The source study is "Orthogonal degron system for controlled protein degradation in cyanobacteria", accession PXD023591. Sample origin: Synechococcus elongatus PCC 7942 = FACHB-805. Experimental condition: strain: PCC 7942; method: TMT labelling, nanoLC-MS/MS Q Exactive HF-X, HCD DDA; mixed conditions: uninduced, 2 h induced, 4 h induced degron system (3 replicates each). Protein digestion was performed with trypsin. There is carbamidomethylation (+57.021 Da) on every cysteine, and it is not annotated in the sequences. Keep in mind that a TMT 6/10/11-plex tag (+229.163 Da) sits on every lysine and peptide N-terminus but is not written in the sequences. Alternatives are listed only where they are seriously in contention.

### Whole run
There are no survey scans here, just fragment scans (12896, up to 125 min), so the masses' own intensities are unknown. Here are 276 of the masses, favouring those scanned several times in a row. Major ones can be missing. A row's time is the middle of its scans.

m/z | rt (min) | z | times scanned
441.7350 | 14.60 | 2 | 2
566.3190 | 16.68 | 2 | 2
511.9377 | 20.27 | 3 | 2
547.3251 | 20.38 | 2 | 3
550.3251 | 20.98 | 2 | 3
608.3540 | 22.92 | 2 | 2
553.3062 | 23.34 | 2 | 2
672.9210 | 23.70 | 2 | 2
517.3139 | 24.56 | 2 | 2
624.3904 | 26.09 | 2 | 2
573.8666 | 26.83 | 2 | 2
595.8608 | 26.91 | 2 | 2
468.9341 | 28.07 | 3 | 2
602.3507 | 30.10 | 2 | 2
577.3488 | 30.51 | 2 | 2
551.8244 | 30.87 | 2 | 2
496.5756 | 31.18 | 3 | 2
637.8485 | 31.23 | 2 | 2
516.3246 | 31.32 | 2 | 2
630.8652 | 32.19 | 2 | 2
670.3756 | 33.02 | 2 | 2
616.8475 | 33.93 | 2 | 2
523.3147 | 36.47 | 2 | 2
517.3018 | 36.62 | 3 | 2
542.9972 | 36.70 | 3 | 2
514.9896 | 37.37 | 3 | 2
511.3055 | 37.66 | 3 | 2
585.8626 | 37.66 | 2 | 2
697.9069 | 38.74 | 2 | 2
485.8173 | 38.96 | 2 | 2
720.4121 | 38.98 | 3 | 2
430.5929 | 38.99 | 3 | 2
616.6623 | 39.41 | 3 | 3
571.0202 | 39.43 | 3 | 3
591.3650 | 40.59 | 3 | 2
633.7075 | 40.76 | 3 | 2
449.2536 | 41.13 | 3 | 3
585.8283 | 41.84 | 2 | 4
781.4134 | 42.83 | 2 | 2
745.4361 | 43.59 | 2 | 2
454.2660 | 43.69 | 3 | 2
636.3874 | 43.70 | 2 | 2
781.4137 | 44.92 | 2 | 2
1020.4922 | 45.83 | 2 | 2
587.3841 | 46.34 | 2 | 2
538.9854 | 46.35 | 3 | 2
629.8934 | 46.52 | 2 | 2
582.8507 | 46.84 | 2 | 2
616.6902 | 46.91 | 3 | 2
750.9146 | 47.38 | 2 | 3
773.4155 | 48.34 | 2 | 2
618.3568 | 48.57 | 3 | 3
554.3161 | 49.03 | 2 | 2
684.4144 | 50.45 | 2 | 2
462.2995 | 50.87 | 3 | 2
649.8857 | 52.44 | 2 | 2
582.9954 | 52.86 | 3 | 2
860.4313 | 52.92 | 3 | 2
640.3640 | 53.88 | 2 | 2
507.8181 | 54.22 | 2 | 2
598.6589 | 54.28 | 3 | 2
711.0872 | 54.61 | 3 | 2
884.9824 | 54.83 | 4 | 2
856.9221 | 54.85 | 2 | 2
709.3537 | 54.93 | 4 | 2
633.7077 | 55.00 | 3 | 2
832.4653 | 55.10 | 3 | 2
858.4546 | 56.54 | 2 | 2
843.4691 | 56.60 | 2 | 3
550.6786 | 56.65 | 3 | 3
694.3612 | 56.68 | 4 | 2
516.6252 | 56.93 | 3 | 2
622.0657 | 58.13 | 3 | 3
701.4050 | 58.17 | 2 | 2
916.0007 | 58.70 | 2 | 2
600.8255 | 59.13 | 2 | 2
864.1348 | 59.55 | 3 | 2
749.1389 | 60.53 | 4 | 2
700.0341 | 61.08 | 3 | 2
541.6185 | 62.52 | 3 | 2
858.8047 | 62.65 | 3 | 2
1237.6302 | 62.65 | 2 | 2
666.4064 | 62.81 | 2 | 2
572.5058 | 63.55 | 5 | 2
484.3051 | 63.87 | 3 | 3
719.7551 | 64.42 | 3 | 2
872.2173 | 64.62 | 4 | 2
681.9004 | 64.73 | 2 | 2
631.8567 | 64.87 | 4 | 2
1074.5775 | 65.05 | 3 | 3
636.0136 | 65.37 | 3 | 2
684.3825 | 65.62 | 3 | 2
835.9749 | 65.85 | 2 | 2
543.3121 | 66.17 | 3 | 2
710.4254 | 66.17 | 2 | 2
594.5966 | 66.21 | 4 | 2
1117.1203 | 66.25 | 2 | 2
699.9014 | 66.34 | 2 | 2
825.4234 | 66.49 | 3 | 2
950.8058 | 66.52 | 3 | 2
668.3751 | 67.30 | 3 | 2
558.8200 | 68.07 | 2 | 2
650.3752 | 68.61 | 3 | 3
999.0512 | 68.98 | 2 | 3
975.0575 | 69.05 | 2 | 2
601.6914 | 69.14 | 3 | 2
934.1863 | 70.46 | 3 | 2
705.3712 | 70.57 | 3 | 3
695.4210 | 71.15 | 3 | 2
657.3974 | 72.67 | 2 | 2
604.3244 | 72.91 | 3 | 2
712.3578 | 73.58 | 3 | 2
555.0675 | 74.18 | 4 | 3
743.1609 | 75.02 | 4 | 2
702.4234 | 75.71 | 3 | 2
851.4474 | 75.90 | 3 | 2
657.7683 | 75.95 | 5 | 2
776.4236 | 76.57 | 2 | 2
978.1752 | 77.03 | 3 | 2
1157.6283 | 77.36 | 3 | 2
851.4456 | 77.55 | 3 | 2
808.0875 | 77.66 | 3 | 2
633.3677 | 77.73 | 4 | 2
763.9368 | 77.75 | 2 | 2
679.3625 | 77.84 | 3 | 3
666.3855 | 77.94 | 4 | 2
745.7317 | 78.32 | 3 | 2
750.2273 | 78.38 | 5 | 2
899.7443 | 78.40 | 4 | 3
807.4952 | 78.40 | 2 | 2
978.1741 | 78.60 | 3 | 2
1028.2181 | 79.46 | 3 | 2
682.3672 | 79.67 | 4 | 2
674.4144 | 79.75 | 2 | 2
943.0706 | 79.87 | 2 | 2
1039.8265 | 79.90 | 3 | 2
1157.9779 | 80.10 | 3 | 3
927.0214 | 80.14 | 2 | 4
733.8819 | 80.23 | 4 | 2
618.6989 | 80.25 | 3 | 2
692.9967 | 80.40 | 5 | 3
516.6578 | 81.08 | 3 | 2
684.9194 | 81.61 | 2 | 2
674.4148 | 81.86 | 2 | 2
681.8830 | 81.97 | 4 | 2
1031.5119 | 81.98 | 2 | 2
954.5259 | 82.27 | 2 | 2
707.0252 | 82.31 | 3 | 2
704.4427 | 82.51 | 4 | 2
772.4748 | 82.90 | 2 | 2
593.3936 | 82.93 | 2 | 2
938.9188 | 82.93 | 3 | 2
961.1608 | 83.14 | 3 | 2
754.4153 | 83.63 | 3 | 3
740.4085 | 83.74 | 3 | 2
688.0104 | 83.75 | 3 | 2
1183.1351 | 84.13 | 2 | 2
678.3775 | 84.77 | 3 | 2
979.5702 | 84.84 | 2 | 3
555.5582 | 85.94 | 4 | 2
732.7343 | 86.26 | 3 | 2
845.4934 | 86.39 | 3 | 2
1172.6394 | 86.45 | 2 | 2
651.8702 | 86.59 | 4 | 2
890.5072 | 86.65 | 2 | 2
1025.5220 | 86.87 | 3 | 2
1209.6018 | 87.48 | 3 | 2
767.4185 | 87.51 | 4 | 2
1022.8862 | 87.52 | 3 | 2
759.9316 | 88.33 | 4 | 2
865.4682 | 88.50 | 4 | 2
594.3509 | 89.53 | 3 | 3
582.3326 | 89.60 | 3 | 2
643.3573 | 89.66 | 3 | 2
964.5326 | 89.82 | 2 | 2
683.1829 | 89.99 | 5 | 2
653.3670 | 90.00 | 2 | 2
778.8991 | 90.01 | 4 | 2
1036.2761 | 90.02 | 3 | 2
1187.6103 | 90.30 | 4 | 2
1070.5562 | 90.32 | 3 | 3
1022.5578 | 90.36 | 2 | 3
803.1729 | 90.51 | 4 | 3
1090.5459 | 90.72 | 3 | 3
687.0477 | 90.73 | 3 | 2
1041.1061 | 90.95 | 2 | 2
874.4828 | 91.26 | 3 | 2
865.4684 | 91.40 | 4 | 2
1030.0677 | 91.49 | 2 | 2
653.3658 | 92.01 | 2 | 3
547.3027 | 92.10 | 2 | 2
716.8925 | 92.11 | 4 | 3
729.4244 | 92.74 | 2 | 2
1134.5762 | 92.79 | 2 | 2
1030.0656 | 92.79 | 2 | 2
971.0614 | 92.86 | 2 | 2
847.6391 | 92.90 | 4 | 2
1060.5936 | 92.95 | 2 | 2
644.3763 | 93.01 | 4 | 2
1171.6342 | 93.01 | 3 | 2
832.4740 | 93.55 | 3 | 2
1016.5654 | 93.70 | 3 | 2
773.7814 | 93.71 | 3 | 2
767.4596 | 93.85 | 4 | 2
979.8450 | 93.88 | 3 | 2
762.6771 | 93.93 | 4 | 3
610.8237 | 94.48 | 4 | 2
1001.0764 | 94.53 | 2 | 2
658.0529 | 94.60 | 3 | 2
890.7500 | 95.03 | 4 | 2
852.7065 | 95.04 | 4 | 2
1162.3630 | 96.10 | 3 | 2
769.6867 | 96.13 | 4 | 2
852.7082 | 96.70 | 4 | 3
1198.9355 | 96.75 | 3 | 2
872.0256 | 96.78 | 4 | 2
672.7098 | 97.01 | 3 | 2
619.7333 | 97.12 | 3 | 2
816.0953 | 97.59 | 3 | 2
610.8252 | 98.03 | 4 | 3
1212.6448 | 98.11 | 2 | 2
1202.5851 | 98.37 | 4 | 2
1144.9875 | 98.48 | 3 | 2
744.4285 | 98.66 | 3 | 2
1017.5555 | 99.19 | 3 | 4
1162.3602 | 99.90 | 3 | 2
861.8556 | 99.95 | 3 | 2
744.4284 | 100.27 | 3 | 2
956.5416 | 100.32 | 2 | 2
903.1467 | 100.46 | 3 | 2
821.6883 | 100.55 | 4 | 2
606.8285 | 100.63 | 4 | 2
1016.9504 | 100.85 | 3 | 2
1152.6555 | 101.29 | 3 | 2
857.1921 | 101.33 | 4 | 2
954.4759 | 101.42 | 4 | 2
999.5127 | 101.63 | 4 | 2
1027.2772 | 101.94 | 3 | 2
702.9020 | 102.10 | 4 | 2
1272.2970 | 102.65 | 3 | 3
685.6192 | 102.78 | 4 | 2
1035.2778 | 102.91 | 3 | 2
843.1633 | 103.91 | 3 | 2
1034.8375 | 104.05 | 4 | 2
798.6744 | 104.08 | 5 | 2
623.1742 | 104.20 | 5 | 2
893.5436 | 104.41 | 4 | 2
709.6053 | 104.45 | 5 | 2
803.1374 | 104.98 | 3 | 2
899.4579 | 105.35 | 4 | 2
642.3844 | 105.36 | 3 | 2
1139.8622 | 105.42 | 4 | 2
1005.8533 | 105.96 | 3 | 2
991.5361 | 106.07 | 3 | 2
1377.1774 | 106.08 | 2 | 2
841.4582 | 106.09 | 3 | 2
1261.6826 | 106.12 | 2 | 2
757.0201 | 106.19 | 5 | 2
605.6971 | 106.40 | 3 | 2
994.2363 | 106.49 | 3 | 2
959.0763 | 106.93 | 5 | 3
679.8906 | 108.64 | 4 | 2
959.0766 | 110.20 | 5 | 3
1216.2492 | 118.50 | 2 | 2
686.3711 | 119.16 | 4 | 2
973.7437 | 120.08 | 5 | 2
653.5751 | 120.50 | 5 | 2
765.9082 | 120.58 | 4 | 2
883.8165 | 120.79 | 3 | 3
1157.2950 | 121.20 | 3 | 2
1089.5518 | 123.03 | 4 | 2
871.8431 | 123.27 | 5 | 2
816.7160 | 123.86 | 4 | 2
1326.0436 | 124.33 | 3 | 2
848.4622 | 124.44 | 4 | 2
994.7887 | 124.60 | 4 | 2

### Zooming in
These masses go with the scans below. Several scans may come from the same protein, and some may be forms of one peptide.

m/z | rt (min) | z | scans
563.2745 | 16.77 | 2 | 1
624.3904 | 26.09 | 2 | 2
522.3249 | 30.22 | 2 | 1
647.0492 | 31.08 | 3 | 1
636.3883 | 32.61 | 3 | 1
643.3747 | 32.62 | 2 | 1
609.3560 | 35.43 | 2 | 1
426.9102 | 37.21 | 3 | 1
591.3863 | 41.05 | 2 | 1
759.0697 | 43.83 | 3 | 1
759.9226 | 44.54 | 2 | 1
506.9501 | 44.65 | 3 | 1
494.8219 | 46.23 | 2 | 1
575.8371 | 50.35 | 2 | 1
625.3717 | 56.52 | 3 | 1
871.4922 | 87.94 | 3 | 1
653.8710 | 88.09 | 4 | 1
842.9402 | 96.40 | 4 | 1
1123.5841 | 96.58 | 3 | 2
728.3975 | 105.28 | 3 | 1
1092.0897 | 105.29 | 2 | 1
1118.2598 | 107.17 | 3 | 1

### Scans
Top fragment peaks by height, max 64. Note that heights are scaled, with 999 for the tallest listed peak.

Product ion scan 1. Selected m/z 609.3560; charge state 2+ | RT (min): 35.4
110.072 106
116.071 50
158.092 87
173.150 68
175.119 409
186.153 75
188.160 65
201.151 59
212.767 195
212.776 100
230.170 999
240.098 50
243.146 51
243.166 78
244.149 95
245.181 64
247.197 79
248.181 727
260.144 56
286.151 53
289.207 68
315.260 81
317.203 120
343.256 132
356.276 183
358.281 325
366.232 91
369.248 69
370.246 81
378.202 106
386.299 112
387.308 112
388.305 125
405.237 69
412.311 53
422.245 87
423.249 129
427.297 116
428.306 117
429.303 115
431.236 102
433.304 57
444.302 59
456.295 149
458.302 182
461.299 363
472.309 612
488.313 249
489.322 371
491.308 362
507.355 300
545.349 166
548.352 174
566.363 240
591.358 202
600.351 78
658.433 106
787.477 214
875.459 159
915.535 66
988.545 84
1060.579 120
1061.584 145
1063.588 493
Peak assignments: {"175.119": "y1 +R", "431.236": "y3 +QQ", "875.459": "y7", "343.256": "b1 +L", "444.302": "b2 +T", "545.349": "b3 +T", "658.433": "b4 +L", "787.477": "b5 +E", "915.535": "b6 +Q", "158.092": "y1-NH3", "286.151": "y2-NH3", "315.260": "a1", "600.351": "parent-H2O²⁺", "230.170": "tag ion"}
Matches:
* LTTLEQQR (high)

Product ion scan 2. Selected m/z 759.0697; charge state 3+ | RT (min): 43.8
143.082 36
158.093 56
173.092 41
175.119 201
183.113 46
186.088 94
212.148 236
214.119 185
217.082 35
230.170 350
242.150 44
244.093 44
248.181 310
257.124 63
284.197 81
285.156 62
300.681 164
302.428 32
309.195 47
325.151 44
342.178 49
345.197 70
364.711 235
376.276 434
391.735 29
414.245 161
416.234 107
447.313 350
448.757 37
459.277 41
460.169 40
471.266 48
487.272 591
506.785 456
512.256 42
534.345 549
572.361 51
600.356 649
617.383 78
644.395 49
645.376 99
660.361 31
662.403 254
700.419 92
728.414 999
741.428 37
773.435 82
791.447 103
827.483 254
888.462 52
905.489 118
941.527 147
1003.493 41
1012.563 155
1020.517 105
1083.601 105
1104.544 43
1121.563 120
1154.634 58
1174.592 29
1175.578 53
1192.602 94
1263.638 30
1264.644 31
Peak assignments: {"376.276": "y1 +K", "447.313": "y2 +A", "534.345": "y3 +S", "662.403": "y4 +Q", "791.447": "y5 +E", "905.489": "y6 +N", "1020.517": "y7 +D", "1121.563": "y8 +T", "1192.602": "y9 +A", "1263.638": "y10 +A", "345.197": "b1 +D", "416.234": "b2 +A", "487.272": "b3 +A", "600.356": "b4 +L", "728.414": "b5 +Q", "827.483": "b6 +V", "941.527": "b7 +N", "1012.563": "b8 +A", "1083.601": "b9 +A", "1154.634": "b10 +A", "644.395": "y4-H2O", "645.376": "y4-NH3", "773.435": "y5-H2O", "888.462": "y6-NH3", "1003.493": "y7-NH3", "1104.544": "y8-NH3", "1174.592": "y9-H2O", "1175.578": "y9-NH3", "459.277": "a3", "572.361": "a4", "700.419": "a5", "143.082": "int. AA", "158.093": "int. NA-CO", "173.092": "int. AT", "186.088": "int. NA", "214.119": "int. VN", "217.082": "int. TD", "242.150": "int. LQ", "244.093": "int. NE", "257.124": "int. NAA", "285.156": "int. VNA", "342.178": "int. QVN", "460.169": "int. TDNE", "230.170": "tag ion", "1264.644": "y10+i"}
Matches:
* DAALQVNAAATDNEQSAK (high)

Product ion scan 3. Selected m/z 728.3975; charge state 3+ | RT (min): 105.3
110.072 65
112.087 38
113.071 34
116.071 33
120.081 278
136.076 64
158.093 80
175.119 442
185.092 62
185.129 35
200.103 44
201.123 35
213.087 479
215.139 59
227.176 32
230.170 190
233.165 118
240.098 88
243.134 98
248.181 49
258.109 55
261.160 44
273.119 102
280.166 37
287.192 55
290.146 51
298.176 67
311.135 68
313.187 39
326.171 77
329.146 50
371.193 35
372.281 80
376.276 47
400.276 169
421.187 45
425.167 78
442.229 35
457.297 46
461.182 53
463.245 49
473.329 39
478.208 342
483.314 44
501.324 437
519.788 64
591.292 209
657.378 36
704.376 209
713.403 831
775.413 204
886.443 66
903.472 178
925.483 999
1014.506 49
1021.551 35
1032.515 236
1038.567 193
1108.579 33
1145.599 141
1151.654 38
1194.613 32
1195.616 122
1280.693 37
Peak assignments: {"175.119": "y1 +R", "290.146": "y2 +D", "421.187": "y3 +M", "478.208": "y4 +G", "591.292": "y5 +L", "704.376": "y6 +L", "775.413": "y7 +A", "903.472": "y8 +Q", "1032.515": "y9 +E", "1145.599": "y10 +L", "287.192": "b1 +G", "400.276": "b2 +I", "501.324": "b3 +T", "713.403": "b5 +PD", "925.483": "b7 +PD", "1038.567": "b8 +I", "1151.654": "b9 +L", "1280.693": "b10 +E", "158.093": "y1-NH3", "273.119": "y2-NH3", "461.182": "y4-NH3", "886.443": "y8-NH3", "1014.506": "y9-H2O", "483.314": "b3-H2O", "372.281": "a2", "473.329": "a3", "185.092": "int. PD-CO", "185.129": "int. AL", "200.103": "int. QA", "213.087": "int. PD", "215.139": "int. IT", "227.176": "int. IL", "240.098": "int. EQ-H2O", "243.134": "int. LE", "258.109": "int. EQ", "311.135": "int. EQA-H2O", "313.187": "int. QAL", "326.171": "int. PDI", "329.146": "int. EQA", "371.193": "int. LEQ", "425.167": "int. PDPD", "442.229": "int. LEQA", "112.087": "immonium R-NH3", "230.170": "tag ion"}
Matches:
* GITPDPDILEQALLGMDR (fairly high)

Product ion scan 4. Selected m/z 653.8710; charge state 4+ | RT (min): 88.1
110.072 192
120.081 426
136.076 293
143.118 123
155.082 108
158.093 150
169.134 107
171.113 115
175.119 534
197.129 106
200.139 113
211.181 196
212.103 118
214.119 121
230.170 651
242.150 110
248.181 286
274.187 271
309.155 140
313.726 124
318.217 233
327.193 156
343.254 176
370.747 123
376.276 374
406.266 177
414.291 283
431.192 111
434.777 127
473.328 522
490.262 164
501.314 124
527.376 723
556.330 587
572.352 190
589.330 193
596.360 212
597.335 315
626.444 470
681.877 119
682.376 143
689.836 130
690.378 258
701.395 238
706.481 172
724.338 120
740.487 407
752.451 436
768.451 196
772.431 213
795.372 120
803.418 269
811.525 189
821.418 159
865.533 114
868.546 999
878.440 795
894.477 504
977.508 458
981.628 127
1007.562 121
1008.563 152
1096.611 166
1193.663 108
Peak assignments: {"175.119": "y1 +R", "501.314": "y5", "572.352": "y6 +A", "701.395": "y7 +E", "772.431": "y8 +A", "1096.611": "y11 +PNL", "1193.663": "y12 +P", "597.335": "y12²⁺", "556.330": "b4", "752.451": "b6 +PV", "865.533": "b7 +L", "158.093": "y1-NH3", "230.170": "tag ion"}
Matches:
* ASPAPVLENLPTPPNLAEAAAIAR (fairly high)
Probably mixed in: IALVNAGIVGMTVSEVR [z=3] - y2 274.187, b2 414.291, y4 490.262, b3 527.376, y5 589.330, b4 626.444, y6 690.378, b5 740.487, b6 811.525, y7 821.418, b7 868.546, y8 878.440, y9 977.508, b8 981.628

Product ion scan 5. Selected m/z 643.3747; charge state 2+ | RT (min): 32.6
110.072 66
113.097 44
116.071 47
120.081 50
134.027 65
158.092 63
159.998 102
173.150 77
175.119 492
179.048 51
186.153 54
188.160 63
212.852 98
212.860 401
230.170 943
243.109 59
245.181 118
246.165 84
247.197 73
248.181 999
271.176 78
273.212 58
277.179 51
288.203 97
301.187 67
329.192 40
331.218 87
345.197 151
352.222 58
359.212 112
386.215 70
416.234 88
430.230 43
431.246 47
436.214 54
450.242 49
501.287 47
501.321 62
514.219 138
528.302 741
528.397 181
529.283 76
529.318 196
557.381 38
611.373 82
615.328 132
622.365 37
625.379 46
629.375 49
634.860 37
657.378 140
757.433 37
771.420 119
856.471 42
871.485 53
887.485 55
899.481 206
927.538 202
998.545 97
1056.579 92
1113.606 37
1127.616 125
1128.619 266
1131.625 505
Peak assignments: {"175.119": "y1 +R", "288.203": "y2 +I", "629.375": "y5 +NQV", "757.433": "y6 +Q", "927.538": "y8 +GL", "359.212": "b1 +E", "416.234": "b2 +G", "529.318": "b3 +L", "657.378": "b4 +Q", "771.420": "b5 +N", "899.481": "b6 +Q", "998.545": "b7 +V", "158.092": "y1-NH3", "271.176": "y2-NH3", "331.218": "a1", "501.321": "a3", "871.485": "a6", "634.860": "parent-NH3²⁺", "230.170": "tag ion"}
Matches:
* EGLQNQVIR (high)

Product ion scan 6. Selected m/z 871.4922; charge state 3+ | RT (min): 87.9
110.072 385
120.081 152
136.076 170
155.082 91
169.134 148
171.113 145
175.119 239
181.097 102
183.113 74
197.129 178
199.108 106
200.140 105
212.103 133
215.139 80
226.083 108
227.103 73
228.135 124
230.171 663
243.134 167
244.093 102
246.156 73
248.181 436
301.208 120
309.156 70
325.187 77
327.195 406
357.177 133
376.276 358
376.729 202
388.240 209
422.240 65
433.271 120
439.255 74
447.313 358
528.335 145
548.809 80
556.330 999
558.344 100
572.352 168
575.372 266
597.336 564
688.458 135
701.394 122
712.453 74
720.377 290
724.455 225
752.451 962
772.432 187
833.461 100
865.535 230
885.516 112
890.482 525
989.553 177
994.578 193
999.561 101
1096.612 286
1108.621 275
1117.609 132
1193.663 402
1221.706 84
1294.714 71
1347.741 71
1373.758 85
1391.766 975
Same neutral mass as scan 4, in a different charge state and at about the same time. Recurring here: scan 4's b7, y1, y6, y7, y8, y11, y12 and y12²⁺.
Peak assignments: {"175.119": "y1 +R", "246.156": "y2 +A", "572.352": "y6", "701.394": "y7 +E", "772.432": "y8 +A", "885.516": "y9 +L", "999.561": "y10 +N", "1096.612": "y11 +P", "548.809": "y11²⁺", "1193.663": "y12 +P", "597.336": "y12²⁺", "1294.714": "y13 +T", "1391.766": "y14 +P", "301.208": "b1 +A", "388.240": "b2 +S", "556.330": "b4 +PA", "752.451": "b6 +PV", "865.535": "b7 +L", "994.578": "b8 +E", "1108.621": "b9 +N", "1221.706": "b10 +L", "1373.758": "y14-H2O", "528.335": "a4", "724.455": "a6", "169.134": "int. PV-CO", "171.113": "int. PT-CO", "181.097": "int. PT-H2O", "197.129": "int. PV", "199.108": "int. PT", "200.140": "int. NL-CO", "212.103": "int. PN", "215.139": "int. LE-CO", "226.083": "int. EN-H2O", "228.135": "int. NL", "243.134": "int. LE", "244.093": "int. EN", "309.156": "int. PPN", "325.187": "int. NLP", "357.177": "int. LEN", "422.240": "int. PPNL", "439.255": "int. PVLE", "230.171": "tag ion"}
Matches:
* ASPAPVLENLPTPPNLAEAAAIAR (high)
Probably mixed in: FVEDLGVQVIGGCCGTKPEHIAQLAEVATQLQAK [z=5] - y1 376.276, y2 447.313, y3 575.372, y4 688.458, b4 720.377, b5 833.461, b6 890.482, b7 989.553, b8 1117.609

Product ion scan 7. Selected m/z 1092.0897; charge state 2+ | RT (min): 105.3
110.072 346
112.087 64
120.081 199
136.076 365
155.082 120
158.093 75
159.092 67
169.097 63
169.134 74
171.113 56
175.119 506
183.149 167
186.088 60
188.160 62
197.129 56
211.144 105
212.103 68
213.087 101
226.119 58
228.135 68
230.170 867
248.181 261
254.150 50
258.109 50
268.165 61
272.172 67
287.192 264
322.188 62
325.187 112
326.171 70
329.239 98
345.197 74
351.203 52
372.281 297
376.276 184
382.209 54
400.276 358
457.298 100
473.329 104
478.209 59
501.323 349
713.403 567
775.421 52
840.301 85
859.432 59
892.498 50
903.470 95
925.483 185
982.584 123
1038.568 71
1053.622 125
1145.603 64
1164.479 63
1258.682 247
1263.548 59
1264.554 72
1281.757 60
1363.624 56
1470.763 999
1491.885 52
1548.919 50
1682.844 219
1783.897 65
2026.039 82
The same neutral mass as scan 3, at another charge and at about the same time. The peaks in common include that scan's b5, b7, b8, y1, y4, y7, y8 and y10.
Peak assignments: {"175.119": "y1 +R", "478.209": "y4 +GMD", "775.421": "y7 +ALL", "903.470": "y8 +Q", "1145.603": "y10 +LE", "1258.682": "y11 +I", "1470.763": "y13 +PD", "1682.844": "y15 +PD", "1783.897": "y16 +T", "287.192": "b1 +G", "400.276": "b2 +I", "501.323": "b3 +T", "713.403": "b5 +PD", "925.483": "b7 +PD", "1038.568": "b8 +I", "158.093": "y1-NH3", "372.281": "a2", "473.329": "a3", "171.113": "int. LG", "213.087": "int. PD", "258.109": "int. EQ", "326.171": "int. PDI", "112.087": "immonium R-NH3", "230.170": "tag ion"}
Matches:
* GITPDPDILEQALLGMDR (high)

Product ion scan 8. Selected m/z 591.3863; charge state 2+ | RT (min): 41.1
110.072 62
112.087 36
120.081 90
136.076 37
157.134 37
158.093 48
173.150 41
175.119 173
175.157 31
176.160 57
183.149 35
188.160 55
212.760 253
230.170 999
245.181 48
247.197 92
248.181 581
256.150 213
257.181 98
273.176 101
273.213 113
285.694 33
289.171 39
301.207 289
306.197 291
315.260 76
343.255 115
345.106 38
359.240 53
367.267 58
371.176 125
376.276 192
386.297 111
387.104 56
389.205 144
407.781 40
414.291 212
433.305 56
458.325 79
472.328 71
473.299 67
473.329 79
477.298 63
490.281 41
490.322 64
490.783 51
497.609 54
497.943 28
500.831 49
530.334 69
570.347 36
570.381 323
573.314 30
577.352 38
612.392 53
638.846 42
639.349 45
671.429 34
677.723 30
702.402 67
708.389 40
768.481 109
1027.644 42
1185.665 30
Peak assignments: {"376.276": "y1 +K", "473.329": "y2 +P", "570.381": "y3 +P", "671.429": "y4 +T", "768.481": "y5 +P", "301.207": "b1 +A", "414.291": "b2 +L", "612.392": "b4 +PT", "273.213": "a1", "386.297": "a2", "230.170": "tag ion"}
Matches:
* ALPTPPK (high)

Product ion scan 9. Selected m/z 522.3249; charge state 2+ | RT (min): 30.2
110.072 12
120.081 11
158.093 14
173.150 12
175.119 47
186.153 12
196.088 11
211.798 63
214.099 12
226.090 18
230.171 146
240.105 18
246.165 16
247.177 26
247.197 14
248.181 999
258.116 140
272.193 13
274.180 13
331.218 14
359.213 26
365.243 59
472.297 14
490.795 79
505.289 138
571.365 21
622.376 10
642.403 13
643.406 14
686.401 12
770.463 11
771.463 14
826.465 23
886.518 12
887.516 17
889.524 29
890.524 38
Peak assignments: {"175.119": "y1 +R", "359.213": "b1 +E", "472.297": "b2 +I", "571.365": "b3 +V", "642.403": "b4 +A", "770.463": "b5 +Q", "158.093": "y1-NH3", "331.218": "a1", "230.171": "tag ion"}
Matches:
* EIVAQVR (fairly high)

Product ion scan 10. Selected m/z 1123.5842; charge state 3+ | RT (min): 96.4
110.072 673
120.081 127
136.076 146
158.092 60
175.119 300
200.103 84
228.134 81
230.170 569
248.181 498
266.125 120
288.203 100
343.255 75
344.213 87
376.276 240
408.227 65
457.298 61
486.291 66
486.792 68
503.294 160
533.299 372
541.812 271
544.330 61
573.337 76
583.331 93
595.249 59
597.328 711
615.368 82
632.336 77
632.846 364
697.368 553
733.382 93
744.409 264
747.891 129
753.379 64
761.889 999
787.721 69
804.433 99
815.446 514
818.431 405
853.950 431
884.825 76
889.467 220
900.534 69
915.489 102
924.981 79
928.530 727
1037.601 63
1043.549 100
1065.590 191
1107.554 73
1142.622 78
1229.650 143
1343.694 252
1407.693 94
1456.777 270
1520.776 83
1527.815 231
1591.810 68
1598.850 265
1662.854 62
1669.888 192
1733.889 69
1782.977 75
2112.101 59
Peak assignments: {"175.119": "y1 +R", "503.294": "y4 +SIQ", "632.336": "y5 +E", "733.382": "y6 +T", "1107.554": "y9 +QVM[Oxidation]", "1407.693": "y12 +NSV", "1520.776": "y13 +L", "1591.810": "y14 +A", "1662.854": "y15 +A", "1733.889": "y16 +A", "344.213": "b1 +N", "457.298": "b2 +L", "544.330": "b3 +S", "615.368": "b4 +A", "744.409": "b5 +E", "815.446": "b6 +A", "928.530": "b7 +L", "1065.590": "b8 +H", "533.299": "b8²⁺", "597.328": "b9²⁺ +Q", "632.846": "b10²⁺ +A", "697.368": "b11²⁺ +E", "761.889": "b12²⁺ +E", "818.431": "b13²⁺ +L", "853.950": "b14²⁺ +A", "889.467": "b15²⁺ +A", "924.981": "b16²⁺ +A", "158.092": "y1-NH3", "915.489": "y8-CH4SO", "1043.549": "y9-CH4SO", "1142.622": "y10-CH4SO", "1229.650": "y11-CH4SO", "1343.694": "y12-CH4SO", "1456.777": "y13-CH4SO", "1527.815": "y14-CH4SO", "1598.850": "y15-CH4SO", "1669.888": "y16-CH4SO", "1782.977": "y17-CH4SO", "2112.101": "y20-CH4SO", "753.379": "b12-NH3²⁺", "900.534": "a7", "1037.601": "a8", "200.103": "int. QA", "228.134": "int. LN", "266.125": "int. HQ", "110.072": "immonium H", "230.170": "tag ion"}
Matches:
* NLSAEALHQAEELAAALNSVQVM[Oxidation]TESIQR (high)

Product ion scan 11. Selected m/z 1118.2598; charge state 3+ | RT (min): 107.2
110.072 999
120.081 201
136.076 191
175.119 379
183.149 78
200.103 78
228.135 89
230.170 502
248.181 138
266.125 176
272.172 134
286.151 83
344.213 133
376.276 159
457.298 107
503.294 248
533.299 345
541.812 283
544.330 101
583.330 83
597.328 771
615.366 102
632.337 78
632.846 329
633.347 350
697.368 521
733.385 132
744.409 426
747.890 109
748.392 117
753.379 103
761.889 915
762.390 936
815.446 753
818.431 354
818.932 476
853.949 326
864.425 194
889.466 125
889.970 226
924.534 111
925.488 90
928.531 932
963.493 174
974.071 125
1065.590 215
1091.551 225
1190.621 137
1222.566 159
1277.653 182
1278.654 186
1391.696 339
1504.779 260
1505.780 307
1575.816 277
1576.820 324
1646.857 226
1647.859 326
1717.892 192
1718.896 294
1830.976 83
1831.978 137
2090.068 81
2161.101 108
Relative to scan 10, the neutral mass is about 15.97 Da lighter. The peaks in common include scan 10's b12²⁺, b13²⁺, b14²⁺, b15²⁺, y1, y4, y5 and y6. Shifted by that mass: that scan's y12 to 1391.696, y13 to 1504.779, y14 to 1575.816, y15 to 1646.857, y16 to 1717.892.
Peak assignments: {"175.119": "y1 +R", "503.294": "y4 +SIQ", "632.337": "y5 +E", "733.385": "y6 +T", "864.425": "y7 +M", "963.493": "y8 +V", "1091.551": "y9 +Q", "1190.621": "y10 +V", "1277.653": "y11 +S", "1391.696": "y12 +N", "1504.779": "y13 +L", "1575.816": "y14 +A", "1646.857": "y15 +A", "1717.892": "y16 +A", "1830.976": "y17 +L", "344.213": "b1 +N", "457.298": "b2 +L", "544.330": "b3 +S", "615.366": "b4 +A", "744.409": "b5 +E", "815.446": "b6 +A", "928.531": "b7 +L", "1065.590": "b8 +H", "533.299": "b8²⁺", "597.328": "b9²⁺ +Q", "632.846": "b10²⁺ +A", "697.368": "b11²⁺ +E", "761.889": "b12²⁺ +E", "818.431": "b13²⁺ +L", "853.949": "b14²⁺ +A", "889.466": "b15²⁺ +A", "286.151": "y2-NH3", "753.379": "b12-NH3²⁺", "200.103": "int. QA", "228.135": "int. LN", "266.125": "int. HQ", "110.072": "immonium H", "230.170": "tag ion", "633.347": "b10²⁺+i", "762.390": "b12²⁺+i", "818.932": "b13²⁺+i", "889.970": "b15²⁺+i", "1278.654": "y11+i", "1505.780": "y13+i", "1576.820": "y14+i", "1647.859": "y15+i", "1718.896": "y16+i", "1831.978": "y17+i"}
Matches:
* NLSAEALHQAEELAAALNSVQVMTESIQR (fairly high)

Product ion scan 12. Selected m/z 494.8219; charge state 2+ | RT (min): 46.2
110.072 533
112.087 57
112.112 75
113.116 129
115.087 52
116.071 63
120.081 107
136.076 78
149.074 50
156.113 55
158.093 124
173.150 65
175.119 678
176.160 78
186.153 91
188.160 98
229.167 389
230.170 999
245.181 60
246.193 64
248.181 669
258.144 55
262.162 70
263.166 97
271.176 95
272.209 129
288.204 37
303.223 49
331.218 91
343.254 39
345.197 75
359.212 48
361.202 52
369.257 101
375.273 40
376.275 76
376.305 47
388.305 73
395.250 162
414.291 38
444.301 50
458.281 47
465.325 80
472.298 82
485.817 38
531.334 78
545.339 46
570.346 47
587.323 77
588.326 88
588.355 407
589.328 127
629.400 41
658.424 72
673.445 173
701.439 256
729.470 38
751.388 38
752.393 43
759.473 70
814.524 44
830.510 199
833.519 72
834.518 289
Peak assignments: {"175.119": "y1 +R", "288.204": "y2 +L", "545.339": "y5 +SGI", "658.424": "y6 +L", "331.218": "b1 +T", "444.301": "b2 +L", "531.334": "b3 +S", "588.355": "b4 +G", "701.439": "b5 +I", "814.524": "b6 +L", "158.093": "y1-NH3", "271.176": "y2-NH3", "570.346": "b4-H2O", "303.223": "a1", "673.445": "a5", "485.817": "parent-H2O²⁺", "258.144": "int. LSG", "112.087": "immonium R-NH3", "230.170": "tag ion"}
Matches:
* TLSGILR (fairly high)

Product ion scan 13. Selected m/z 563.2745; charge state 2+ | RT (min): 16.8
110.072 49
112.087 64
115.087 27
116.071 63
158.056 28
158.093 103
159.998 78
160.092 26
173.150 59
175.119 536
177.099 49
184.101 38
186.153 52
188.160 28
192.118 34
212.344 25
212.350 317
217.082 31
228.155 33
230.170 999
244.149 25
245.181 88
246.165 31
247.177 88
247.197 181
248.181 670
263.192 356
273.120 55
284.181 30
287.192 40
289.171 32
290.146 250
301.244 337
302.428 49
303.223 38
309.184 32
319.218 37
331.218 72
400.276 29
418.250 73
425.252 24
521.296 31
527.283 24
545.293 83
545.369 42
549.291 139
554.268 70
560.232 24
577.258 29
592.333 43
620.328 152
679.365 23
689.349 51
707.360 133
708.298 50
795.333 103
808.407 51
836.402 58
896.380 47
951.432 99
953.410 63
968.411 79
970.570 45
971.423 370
Peak assignments: {"175.119": "y1 +R", "290.146": "y2 +D", "577.258": "y5 +ASE", "708.298": "y6 +M", "795.333": "y7 +S", "331.218": "b1 +T", "418.250": "b2 +S", "549.291": "b3 +M", "620.328": "b4 +A", "707.360": "b5 +S", "836.402": "b6 +E", "951.432": "b7 +D", "158.093": "y1-NH3", "273.120": "y2-NH3", "560.232": "y5-NH3", "689.349": "b5-H2O", "303.223": "a1", "521.296": "a3", "592.333": "a4", "679.365": "a5", "808.407": "a6", "554.268": "parent-H2O²⁺", "112.087": "immonium R-NH3", "230.170": "tag ion"}
Matches:
* TSMASEDR (high)

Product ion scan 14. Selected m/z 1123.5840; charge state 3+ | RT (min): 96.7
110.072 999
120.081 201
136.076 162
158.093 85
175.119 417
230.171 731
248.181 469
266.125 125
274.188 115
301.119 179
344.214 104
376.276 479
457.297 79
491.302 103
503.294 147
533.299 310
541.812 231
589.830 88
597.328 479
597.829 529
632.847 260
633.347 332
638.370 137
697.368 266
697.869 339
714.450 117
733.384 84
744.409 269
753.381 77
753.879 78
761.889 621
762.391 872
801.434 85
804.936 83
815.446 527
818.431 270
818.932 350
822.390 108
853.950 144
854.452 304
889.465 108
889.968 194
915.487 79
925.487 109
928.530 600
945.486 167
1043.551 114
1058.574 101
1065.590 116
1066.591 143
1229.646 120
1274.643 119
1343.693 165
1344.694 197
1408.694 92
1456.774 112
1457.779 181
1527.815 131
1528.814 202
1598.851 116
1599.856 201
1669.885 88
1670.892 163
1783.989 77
Same precursor as scan 10 and at about the same time. Recurring here: scan 10's b11²⁺, b12²⁺, b13²⁺, b14²⁺, b15²⁺, y1, y4 and y6.
Peak assignments: {"175.119": "y1 +R", "503.294": "y4 +SIQ", "733.384": "y6 +TE", "344.214": "b1 +N", "457.297": "b2 +L", "744.409": "b5 +SAE", "815.446": "b6 +A", "928.530": "b7 +L", "1065.590": "b8 +H", "533.299": "b8²⁺", "597.328": "b9²⁺ +Q", "632.847": "b10²⁺ +A", "697.368": "b11²⁺ +E", "761.889": "b12²⁺ +E", "818.431": "b13²⁺ +L", "853.950": "b14²⁺ +A", "889.465": "b15²⁺ +A", "158.093": "y1-NH3", "915.487": "y8-CH4SO", "1043.551": "y9-CH4SO", "1229.646": "y11-CH4SO", "1343.693": "y12-CH4SO", "1456.774": "y13-CH4SO", "1527.815": "y14-CH4SO", "1598.851": "y15-CH4SO", "1669.885": "y16-CH4SO", "753.381": "b12-NH3²⁺", "266.125": "int. HQ", "110.072": "immonium H", "230.171": "tag ion", "597.829": "b9²⁺+i", "633.347": "b10²⁺+i", "697.869": "b11²⁺+i", "753.879": "b12-NH3²⁺+i", "762.391": "b12²⁺+i", "818.932": "b13²⁺+i", "889.968": "b15²⁺+i", "1066.591": "b8+i", "1344.694": "y12-CH4SO+i", "1457.779": "y13-CH4SO+i", "1528.814": "y14-CH4SO+i", "1599.856": "y15-CH4SO+i", "1670.892": "y16-CH4SO+i"}
Matches:
* NLSAEALHQAEELAAALNSVQVM[Oxidation]TESIQR (high)

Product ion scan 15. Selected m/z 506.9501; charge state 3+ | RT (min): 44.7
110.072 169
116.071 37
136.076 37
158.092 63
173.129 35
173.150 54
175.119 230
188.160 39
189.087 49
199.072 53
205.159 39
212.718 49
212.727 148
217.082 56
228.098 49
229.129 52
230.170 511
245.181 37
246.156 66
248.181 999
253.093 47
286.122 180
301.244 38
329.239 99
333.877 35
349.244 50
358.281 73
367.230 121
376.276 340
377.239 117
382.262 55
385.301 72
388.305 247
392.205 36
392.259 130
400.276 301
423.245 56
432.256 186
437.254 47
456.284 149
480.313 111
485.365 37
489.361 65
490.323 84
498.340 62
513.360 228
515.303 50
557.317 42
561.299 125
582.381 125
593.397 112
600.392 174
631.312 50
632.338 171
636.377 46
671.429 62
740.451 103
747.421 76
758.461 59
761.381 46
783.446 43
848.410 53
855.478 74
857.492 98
Peak assignments: {"175.119": "y1 +R", "246.156": "y2 +A", "432.256": "y4 +SV", "561.299": "y5 +E", "632.338": "y6 +A", "761.381": "y7 +E", "848.410": "y8 +S", "329.239": "b1 +V", "400.276": "b2 +A", "513.360": "b3 +I", "600.392": "b4 +S", "671.429": "b5 +A", "758.461": "b6 +S", "158.092": "y1-NH3", "229.129": "y2-NH3", "382.262": "b2-H2O", "582.381": "b4-H2O", "740.451": "b6-H2O", "301.244": "a1", "485.365": "a3", "230.170": "tag ion"}
Matches:
* VAISASEAESVAR (high)

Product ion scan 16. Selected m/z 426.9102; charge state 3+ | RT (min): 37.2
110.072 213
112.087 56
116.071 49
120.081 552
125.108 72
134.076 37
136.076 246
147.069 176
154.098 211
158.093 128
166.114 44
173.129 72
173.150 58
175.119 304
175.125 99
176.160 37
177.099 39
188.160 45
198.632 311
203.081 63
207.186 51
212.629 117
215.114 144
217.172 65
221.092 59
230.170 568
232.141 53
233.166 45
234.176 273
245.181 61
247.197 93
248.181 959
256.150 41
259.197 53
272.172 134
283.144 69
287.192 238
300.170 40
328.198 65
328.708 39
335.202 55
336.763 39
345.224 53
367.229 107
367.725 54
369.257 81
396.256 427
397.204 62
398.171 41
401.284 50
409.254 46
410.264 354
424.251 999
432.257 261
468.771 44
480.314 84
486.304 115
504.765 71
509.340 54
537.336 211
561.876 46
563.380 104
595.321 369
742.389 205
Peak assignments: {"175.119": "y1 +R", "232.141": "y2 +G", "345.224": "y3 +L", "432.257": "y4 +S", "595.321": "y5 +Y", "742.389": "y6 +F", "287.192": "b1 +G", "424.251": "b2 +H", "212.629": "b2²⁺", "537.336": "b3 +I", "158.093": "y1-NH3", "215.114": "y2-NH3", "328.198": "y3-NH3", "259.197": "a1", "396.256": "a2", "509.340": "a3", "398.171": "int. FYS", "110.072": "immonium H", "112.087": "immonium R-NH3", "120.081": "immonium F", "136.076": "immonium Y", "230.170": "tag ion"}
Matches:
* GHIFYSLGR (high)

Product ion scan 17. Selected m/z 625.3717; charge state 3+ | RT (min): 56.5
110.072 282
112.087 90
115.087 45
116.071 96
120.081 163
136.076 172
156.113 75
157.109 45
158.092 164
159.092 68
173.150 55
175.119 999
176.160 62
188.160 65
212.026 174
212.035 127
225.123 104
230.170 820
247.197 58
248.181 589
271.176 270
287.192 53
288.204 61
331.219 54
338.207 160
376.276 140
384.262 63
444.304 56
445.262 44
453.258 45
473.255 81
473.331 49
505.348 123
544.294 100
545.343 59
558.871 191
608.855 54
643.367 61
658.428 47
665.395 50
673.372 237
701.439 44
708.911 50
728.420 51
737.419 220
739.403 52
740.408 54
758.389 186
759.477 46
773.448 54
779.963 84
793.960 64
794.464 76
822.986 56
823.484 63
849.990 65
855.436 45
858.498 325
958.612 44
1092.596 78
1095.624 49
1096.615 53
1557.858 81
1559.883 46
Relative to scan 12, the neutral mass is about 885.46 Da heavier. Recurring here: scan 12's y1, y2, y5 and y6.
Peak assignments: {"175.119": "y1 +R", "288.204": "y2 +L", "545.343": "y5 +SGI", "658.428": "y6 +L", "759.477": "y7 +T", "558.871": "y8²⁺ +K", "701.439": "y11²⁺ +AVD", "794.464": "y13²⁺ +GE", "287.192": "b1 +G", "473.255": "b3 +GE", "544.294": "b4 +A", "643.367": "b5 +V", "758.389": "b6 +D", "608.855": "b8²⁺ +KT", "665.395": "b9²⁺ +L", "708.911": "b10²⁺ +S", "737.419": "b11²⁺ +G", "793.960": "b12²⁺ +I", "157.109": "y1-H2O", "158.092": "y1-NH3", "271.176": "y2-NH3", "384.262": "y3-NH3", "728.420": "b11-H2O²⁺", "445.262": "a3", "112.087": "immonium R-NH3", "230.170": "tag ion"}
Matches:
* GGEAVDKTLSGILR (high)

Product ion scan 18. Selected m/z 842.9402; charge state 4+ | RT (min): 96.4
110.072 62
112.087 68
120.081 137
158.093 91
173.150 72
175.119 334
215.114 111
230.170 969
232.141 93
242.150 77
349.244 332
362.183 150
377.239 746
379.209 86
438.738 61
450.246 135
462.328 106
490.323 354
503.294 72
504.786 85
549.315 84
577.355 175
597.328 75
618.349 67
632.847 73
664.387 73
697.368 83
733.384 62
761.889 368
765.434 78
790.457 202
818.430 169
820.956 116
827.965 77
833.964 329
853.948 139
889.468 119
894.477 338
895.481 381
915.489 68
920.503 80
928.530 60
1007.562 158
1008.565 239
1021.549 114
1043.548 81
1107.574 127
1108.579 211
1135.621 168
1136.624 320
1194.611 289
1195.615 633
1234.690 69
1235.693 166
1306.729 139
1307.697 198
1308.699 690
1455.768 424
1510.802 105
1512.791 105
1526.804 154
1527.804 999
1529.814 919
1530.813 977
Same neutral mass as scan 10, in a different charge state and at about the same time. The peaks in common include that scan's b11²⁺, b12²⁺, b13²⁺, b14²⁺, b15²⁺, y1, y4 and y6.
Peak assignments: {"175.119": "y1 +R", "503.294": "y4 +SIQ", "733.384": "y6 +TE", "928.530": "b7", "597.328": "b9²⁺ +HQ", "632.847": "b10²⁺ +A", "697.368": "b11²⁺ +E", "761.889": "b12²⁺ +E", "818.430": "b13²⁺ +L", "853.948": "b14²⁺ +A", "889.468": "b15²⁺ +A", "158.093": "y1-NH3", "915.489": "y8-CH4SO", "1043.548": "y9-CH4SO", "1527.804": "y14-CH4SO", "110.072": "immonium H", "112.087": "immonium R-NH3", "230.170": "tag ion"}
Matches:
* NLSAEALHQAEELAAALNSVQVM[Oxidation]TESIQR (fairly high)

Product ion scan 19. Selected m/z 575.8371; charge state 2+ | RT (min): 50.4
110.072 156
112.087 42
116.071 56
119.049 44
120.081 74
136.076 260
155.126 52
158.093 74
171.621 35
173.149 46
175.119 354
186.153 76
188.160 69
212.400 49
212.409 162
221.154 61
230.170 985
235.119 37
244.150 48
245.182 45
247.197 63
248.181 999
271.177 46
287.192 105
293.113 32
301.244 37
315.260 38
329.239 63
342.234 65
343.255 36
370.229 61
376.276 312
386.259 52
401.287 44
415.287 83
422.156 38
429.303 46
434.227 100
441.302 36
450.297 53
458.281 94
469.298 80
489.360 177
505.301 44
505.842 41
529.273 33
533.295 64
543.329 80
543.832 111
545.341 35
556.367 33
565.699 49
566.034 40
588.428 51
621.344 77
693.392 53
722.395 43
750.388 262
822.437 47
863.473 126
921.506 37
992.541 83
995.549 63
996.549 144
Peak assignments: {"175.119": "y1 +R", "401.287": "y3 +LI", "693.392": "y5 +YE", "822.437": "y6 +E", "329.239": "b1 +V", "458.281": "b2 +E", "621.344": "b3 +Y", "750.388": "b4 +E", "863.473": "b5 +L", "158.093": "y1-NH3", "271.177": "y2-NH3", "301.244": "a1", "722.395": "a4", "422.156": "int. EYE", "112.087": "immonium R-NH3", "136.076": "immonium Y", "230.170": "tag ion"}
Matches:
* VEYELIR (high)

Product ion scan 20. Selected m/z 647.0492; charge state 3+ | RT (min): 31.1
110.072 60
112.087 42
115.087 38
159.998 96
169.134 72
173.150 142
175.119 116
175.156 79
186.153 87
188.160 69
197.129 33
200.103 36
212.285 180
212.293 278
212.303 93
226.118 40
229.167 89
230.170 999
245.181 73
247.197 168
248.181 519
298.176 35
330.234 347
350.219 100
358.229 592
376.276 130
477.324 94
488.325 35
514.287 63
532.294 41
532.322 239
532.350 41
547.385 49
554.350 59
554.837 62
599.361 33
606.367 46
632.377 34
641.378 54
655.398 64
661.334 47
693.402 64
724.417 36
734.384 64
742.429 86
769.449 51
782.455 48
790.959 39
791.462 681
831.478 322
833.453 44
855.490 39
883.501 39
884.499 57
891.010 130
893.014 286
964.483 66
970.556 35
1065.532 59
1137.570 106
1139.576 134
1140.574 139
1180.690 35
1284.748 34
Peak assignments: {"376.276": "y1 +K", "477.324": "y2 +T", "606.367": "y3 +E", "831.478": "y5 +PQ", "599.361": "y8²⁺ +PLR", "1284.748": "y9 +S", "693.402": "y10²⁺ +T", "791.462": "y12²⁺ +PV", "358.229": "b1 +Q", "554.350": "b3 +PV", "655.398": "b4 +T", "742.429": "b5 +S", "554.837": "b8²⁺ +PLR", "970.556": "y6-NH3", "1180.690": "y8-NH3", "782.455": "y12-H2O²⁺", "724.417": "b5-H2O", "330.234": "a1", "641.378": "parent-NH3³⁺", "298.176": "int. PVT", "112.087": "immonium R-NH3", "230.170": "tag ion"}
Matches:
* QPVTSPLRPQETK (high)

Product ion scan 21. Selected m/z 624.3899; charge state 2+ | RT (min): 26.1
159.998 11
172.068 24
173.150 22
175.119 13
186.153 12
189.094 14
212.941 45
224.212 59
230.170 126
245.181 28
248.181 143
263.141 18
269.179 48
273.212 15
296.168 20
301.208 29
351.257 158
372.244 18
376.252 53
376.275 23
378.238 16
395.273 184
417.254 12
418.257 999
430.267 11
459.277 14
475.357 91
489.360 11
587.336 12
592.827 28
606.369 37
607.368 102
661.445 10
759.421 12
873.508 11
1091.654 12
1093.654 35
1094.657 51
Peak assignments: {"376.275": "y1 +K", "489.360": "y2 +L", "661.445": "y4 +TA", "301.208": "b1 +A", "372.244": "b2 +A", "459.277": "b3 +S", "587.336": "b4 +Q", "759.421": "b6 +TA", "273.212": "a1", "230.170": "tag ion"}
Matches:
* AASQTALK (fairly high)

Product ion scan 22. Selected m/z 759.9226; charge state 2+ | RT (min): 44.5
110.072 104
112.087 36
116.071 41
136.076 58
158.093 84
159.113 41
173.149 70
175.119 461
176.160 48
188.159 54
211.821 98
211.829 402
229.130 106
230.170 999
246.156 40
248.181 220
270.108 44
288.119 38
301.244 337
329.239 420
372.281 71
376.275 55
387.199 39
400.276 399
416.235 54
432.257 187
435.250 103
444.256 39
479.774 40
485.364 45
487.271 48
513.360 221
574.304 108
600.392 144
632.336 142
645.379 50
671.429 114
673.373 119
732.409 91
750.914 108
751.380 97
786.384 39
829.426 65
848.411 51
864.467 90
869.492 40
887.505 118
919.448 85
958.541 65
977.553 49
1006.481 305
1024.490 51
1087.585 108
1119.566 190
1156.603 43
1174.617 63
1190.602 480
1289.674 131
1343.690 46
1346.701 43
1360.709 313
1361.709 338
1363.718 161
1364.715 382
The same neutral mass as scan 15, in a different charge state and at about the same time. The peaks in common include scan 15's b3, b4, b5, y1, y2, y4, y6 and y8.
Peak assignments: {"175.119": "y1 +R", "246.156": "y2 +A", "432.257": "y4 +SV", "632.336": "y6 +AE", "848.411": "y8 +SE", "919.448": "y9 +A", "1006.481": "y10 +S", "1119.566": "y11 +I", "1190.602": "y12 +A", "329.239": "b1 +V", "400.276": "b2 +A", "513.360": "b3 +I", "600.392": "b4 +S", "671.429": "b5 +A", "887.505": "b7 +SE", "958.541": "b8 +A", "1087.585": "b9 +E", "1174.617": "b10 +S", "158.093": "y1-NH3", "229.130": "y2-NH3", "869.492": "b7-H2O", "1156.603": "b10-H2O", "301.244": "a1", "372.281": "a2", "485.364": "a3", "750.914": "parent-H2O²⁺", "270.108": "int. ASE-H2O", "288.119": "int. ASE", "112.087": "immonium R-NH3", "230.170": "tag ion"}
Matches:
* VAISASEAESVAR (high)

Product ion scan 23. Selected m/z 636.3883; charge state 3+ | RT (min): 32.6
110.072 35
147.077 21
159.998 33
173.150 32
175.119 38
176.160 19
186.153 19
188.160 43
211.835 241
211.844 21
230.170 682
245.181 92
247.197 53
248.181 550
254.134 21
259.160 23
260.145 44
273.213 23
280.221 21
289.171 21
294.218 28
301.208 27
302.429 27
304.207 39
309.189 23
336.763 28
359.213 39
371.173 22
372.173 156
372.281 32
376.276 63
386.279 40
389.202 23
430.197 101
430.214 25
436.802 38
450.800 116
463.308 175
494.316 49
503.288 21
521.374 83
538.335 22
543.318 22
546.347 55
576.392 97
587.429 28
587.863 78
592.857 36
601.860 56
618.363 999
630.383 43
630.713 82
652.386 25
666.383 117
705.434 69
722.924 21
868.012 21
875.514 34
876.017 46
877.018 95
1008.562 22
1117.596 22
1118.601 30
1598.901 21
Peak assignments: {"376.276": "y1 +K", "463.308": "y2 +S", "576.392": "y3 +I", "705.434": "y4 +E", "587.429": "b1 +K", "294.218": "b1²⁺", "386.279": "b3²⁺ +LA", "450.800": "b4²⁺ +E", "494.316": "b5²⁺ +S", "601.860": "b7²⁺ +SQ", "666.383": "b8²⁺ +E", "722.924": "b9²⁺ +I", "592.857": "b7-H2O²⁺", "630.383": "parent-H2O³⁺", "630.713": "parent-NH3³⁺", "230.170": "tag ion"}
Matches:
* KLAESSQEISK (high)

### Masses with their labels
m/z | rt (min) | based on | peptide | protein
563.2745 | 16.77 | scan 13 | TSMASEDR | Methyl-accepting chemotaxis sensory transducer (Q31PH4)
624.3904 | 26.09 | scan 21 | AASQTALK | Methyl-accepting chemotaxis sensory transducer (Q31PH4)
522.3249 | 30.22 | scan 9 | EIVAQVR | Methyl-accepting chemotaxis sensory transducer (Q31PH4)
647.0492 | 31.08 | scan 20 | QPVTSPLRPQETK | Methyl-accepting chemotaxis sensory transducer (Q31PH4)
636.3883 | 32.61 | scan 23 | KLAESSQEISK | Methyl-accepting chemotaxis sensory transducer (Q31PH4)
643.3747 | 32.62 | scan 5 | EGLQNQVIR | Methyl-accepting chemotaxis sensory transducer (Q31PH4)
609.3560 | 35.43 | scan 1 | LTTLEQQR | Methyl-accepting chemotaxis sensory transducer (Q31PH4)
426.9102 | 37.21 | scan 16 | GHIFYSLGR | Methyl-accepting chemotaxis sensory transducer (Q31PH4)
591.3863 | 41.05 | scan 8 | ALPTPPK | Methyl-accepting chemotaxis sensory transducer (Q31PH4)
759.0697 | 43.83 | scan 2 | DAALQVNAAATDNEQSAK | Methyl-accepting chemotaxis sensory transducer (Q31PH4)
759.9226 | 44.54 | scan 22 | VAISASEAESVAR | Methyl-accepting chemotaxis sensory transducer (Q31PH4)
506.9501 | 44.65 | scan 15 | VAISASEAESVAR | Methyl-accepting chemotaxis sensory transducer (Q31PH4)
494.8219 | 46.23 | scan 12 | TLSGILR | Methyl-accepting chemotaxis sensory transducer (Q31PH4)
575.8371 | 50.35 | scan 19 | VEYELIR | Methyl-accepting chemotaxis sensory transducer (Q31PH4)
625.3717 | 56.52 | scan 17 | GGEAVDKTLSGILR | Methyl-accepting chemotaxis sensory transducer (Q31PH4)
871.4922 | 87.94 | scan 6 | ASPAPVLENLPTPPNLAEAAAIAR | Methyl-accepting chemotaxis sensory transducer (Q31PH4)
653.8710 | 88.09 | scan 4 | ASPAPVLENLPTPPNLAEAAAIAR | Methyl-accepting chemotaxis sensory transducer (Q31PH4)
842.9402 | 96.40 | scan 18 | NLSAEALHQAEELAAALNSVQVM[Oxidation]TESIQR | Methyl-accepting chemotaxis sensory transducer (Q31PH4)
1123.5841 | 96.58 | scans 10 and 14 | NLSAEALHQAEELAAALNSVQVM[Oxidation]TESIQR | Methyl-accepting chemotaxis sensory transducer (Q31PH4)
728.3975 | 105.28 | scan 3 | GITPDPDILEQALLGMDR | Methyl-accepting chemotaxis sensory transducer (Q31PH4)
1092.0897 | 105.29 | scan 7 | GITPDPDILEQALLGMDR | Methyl-accepting chemotaxis sensory transducer (Q31PH4)
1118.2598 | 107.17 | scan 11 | NLSAEALHQAEELAAALNSVQVMTESIQR | Methyl-accepting chemotaxis sensory transducer (Q31PH4)

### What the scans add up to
- Scans 1, 2, 3, 4, 5, 6, 7, 8, 9, 10, 11, 12, 13, 14, 15, 16, 17, 18, 19, 20, 21, 22 and 23: 17 peptides of Methyl-accepting chemotaxis sensory transducer (Synpcc7942_1015, Q31PH4). These scans cover residues 2-9, 50-58, 64-88, 313-349, 366-372, 495-511, 551-639 and 653-663 of its 839 residues.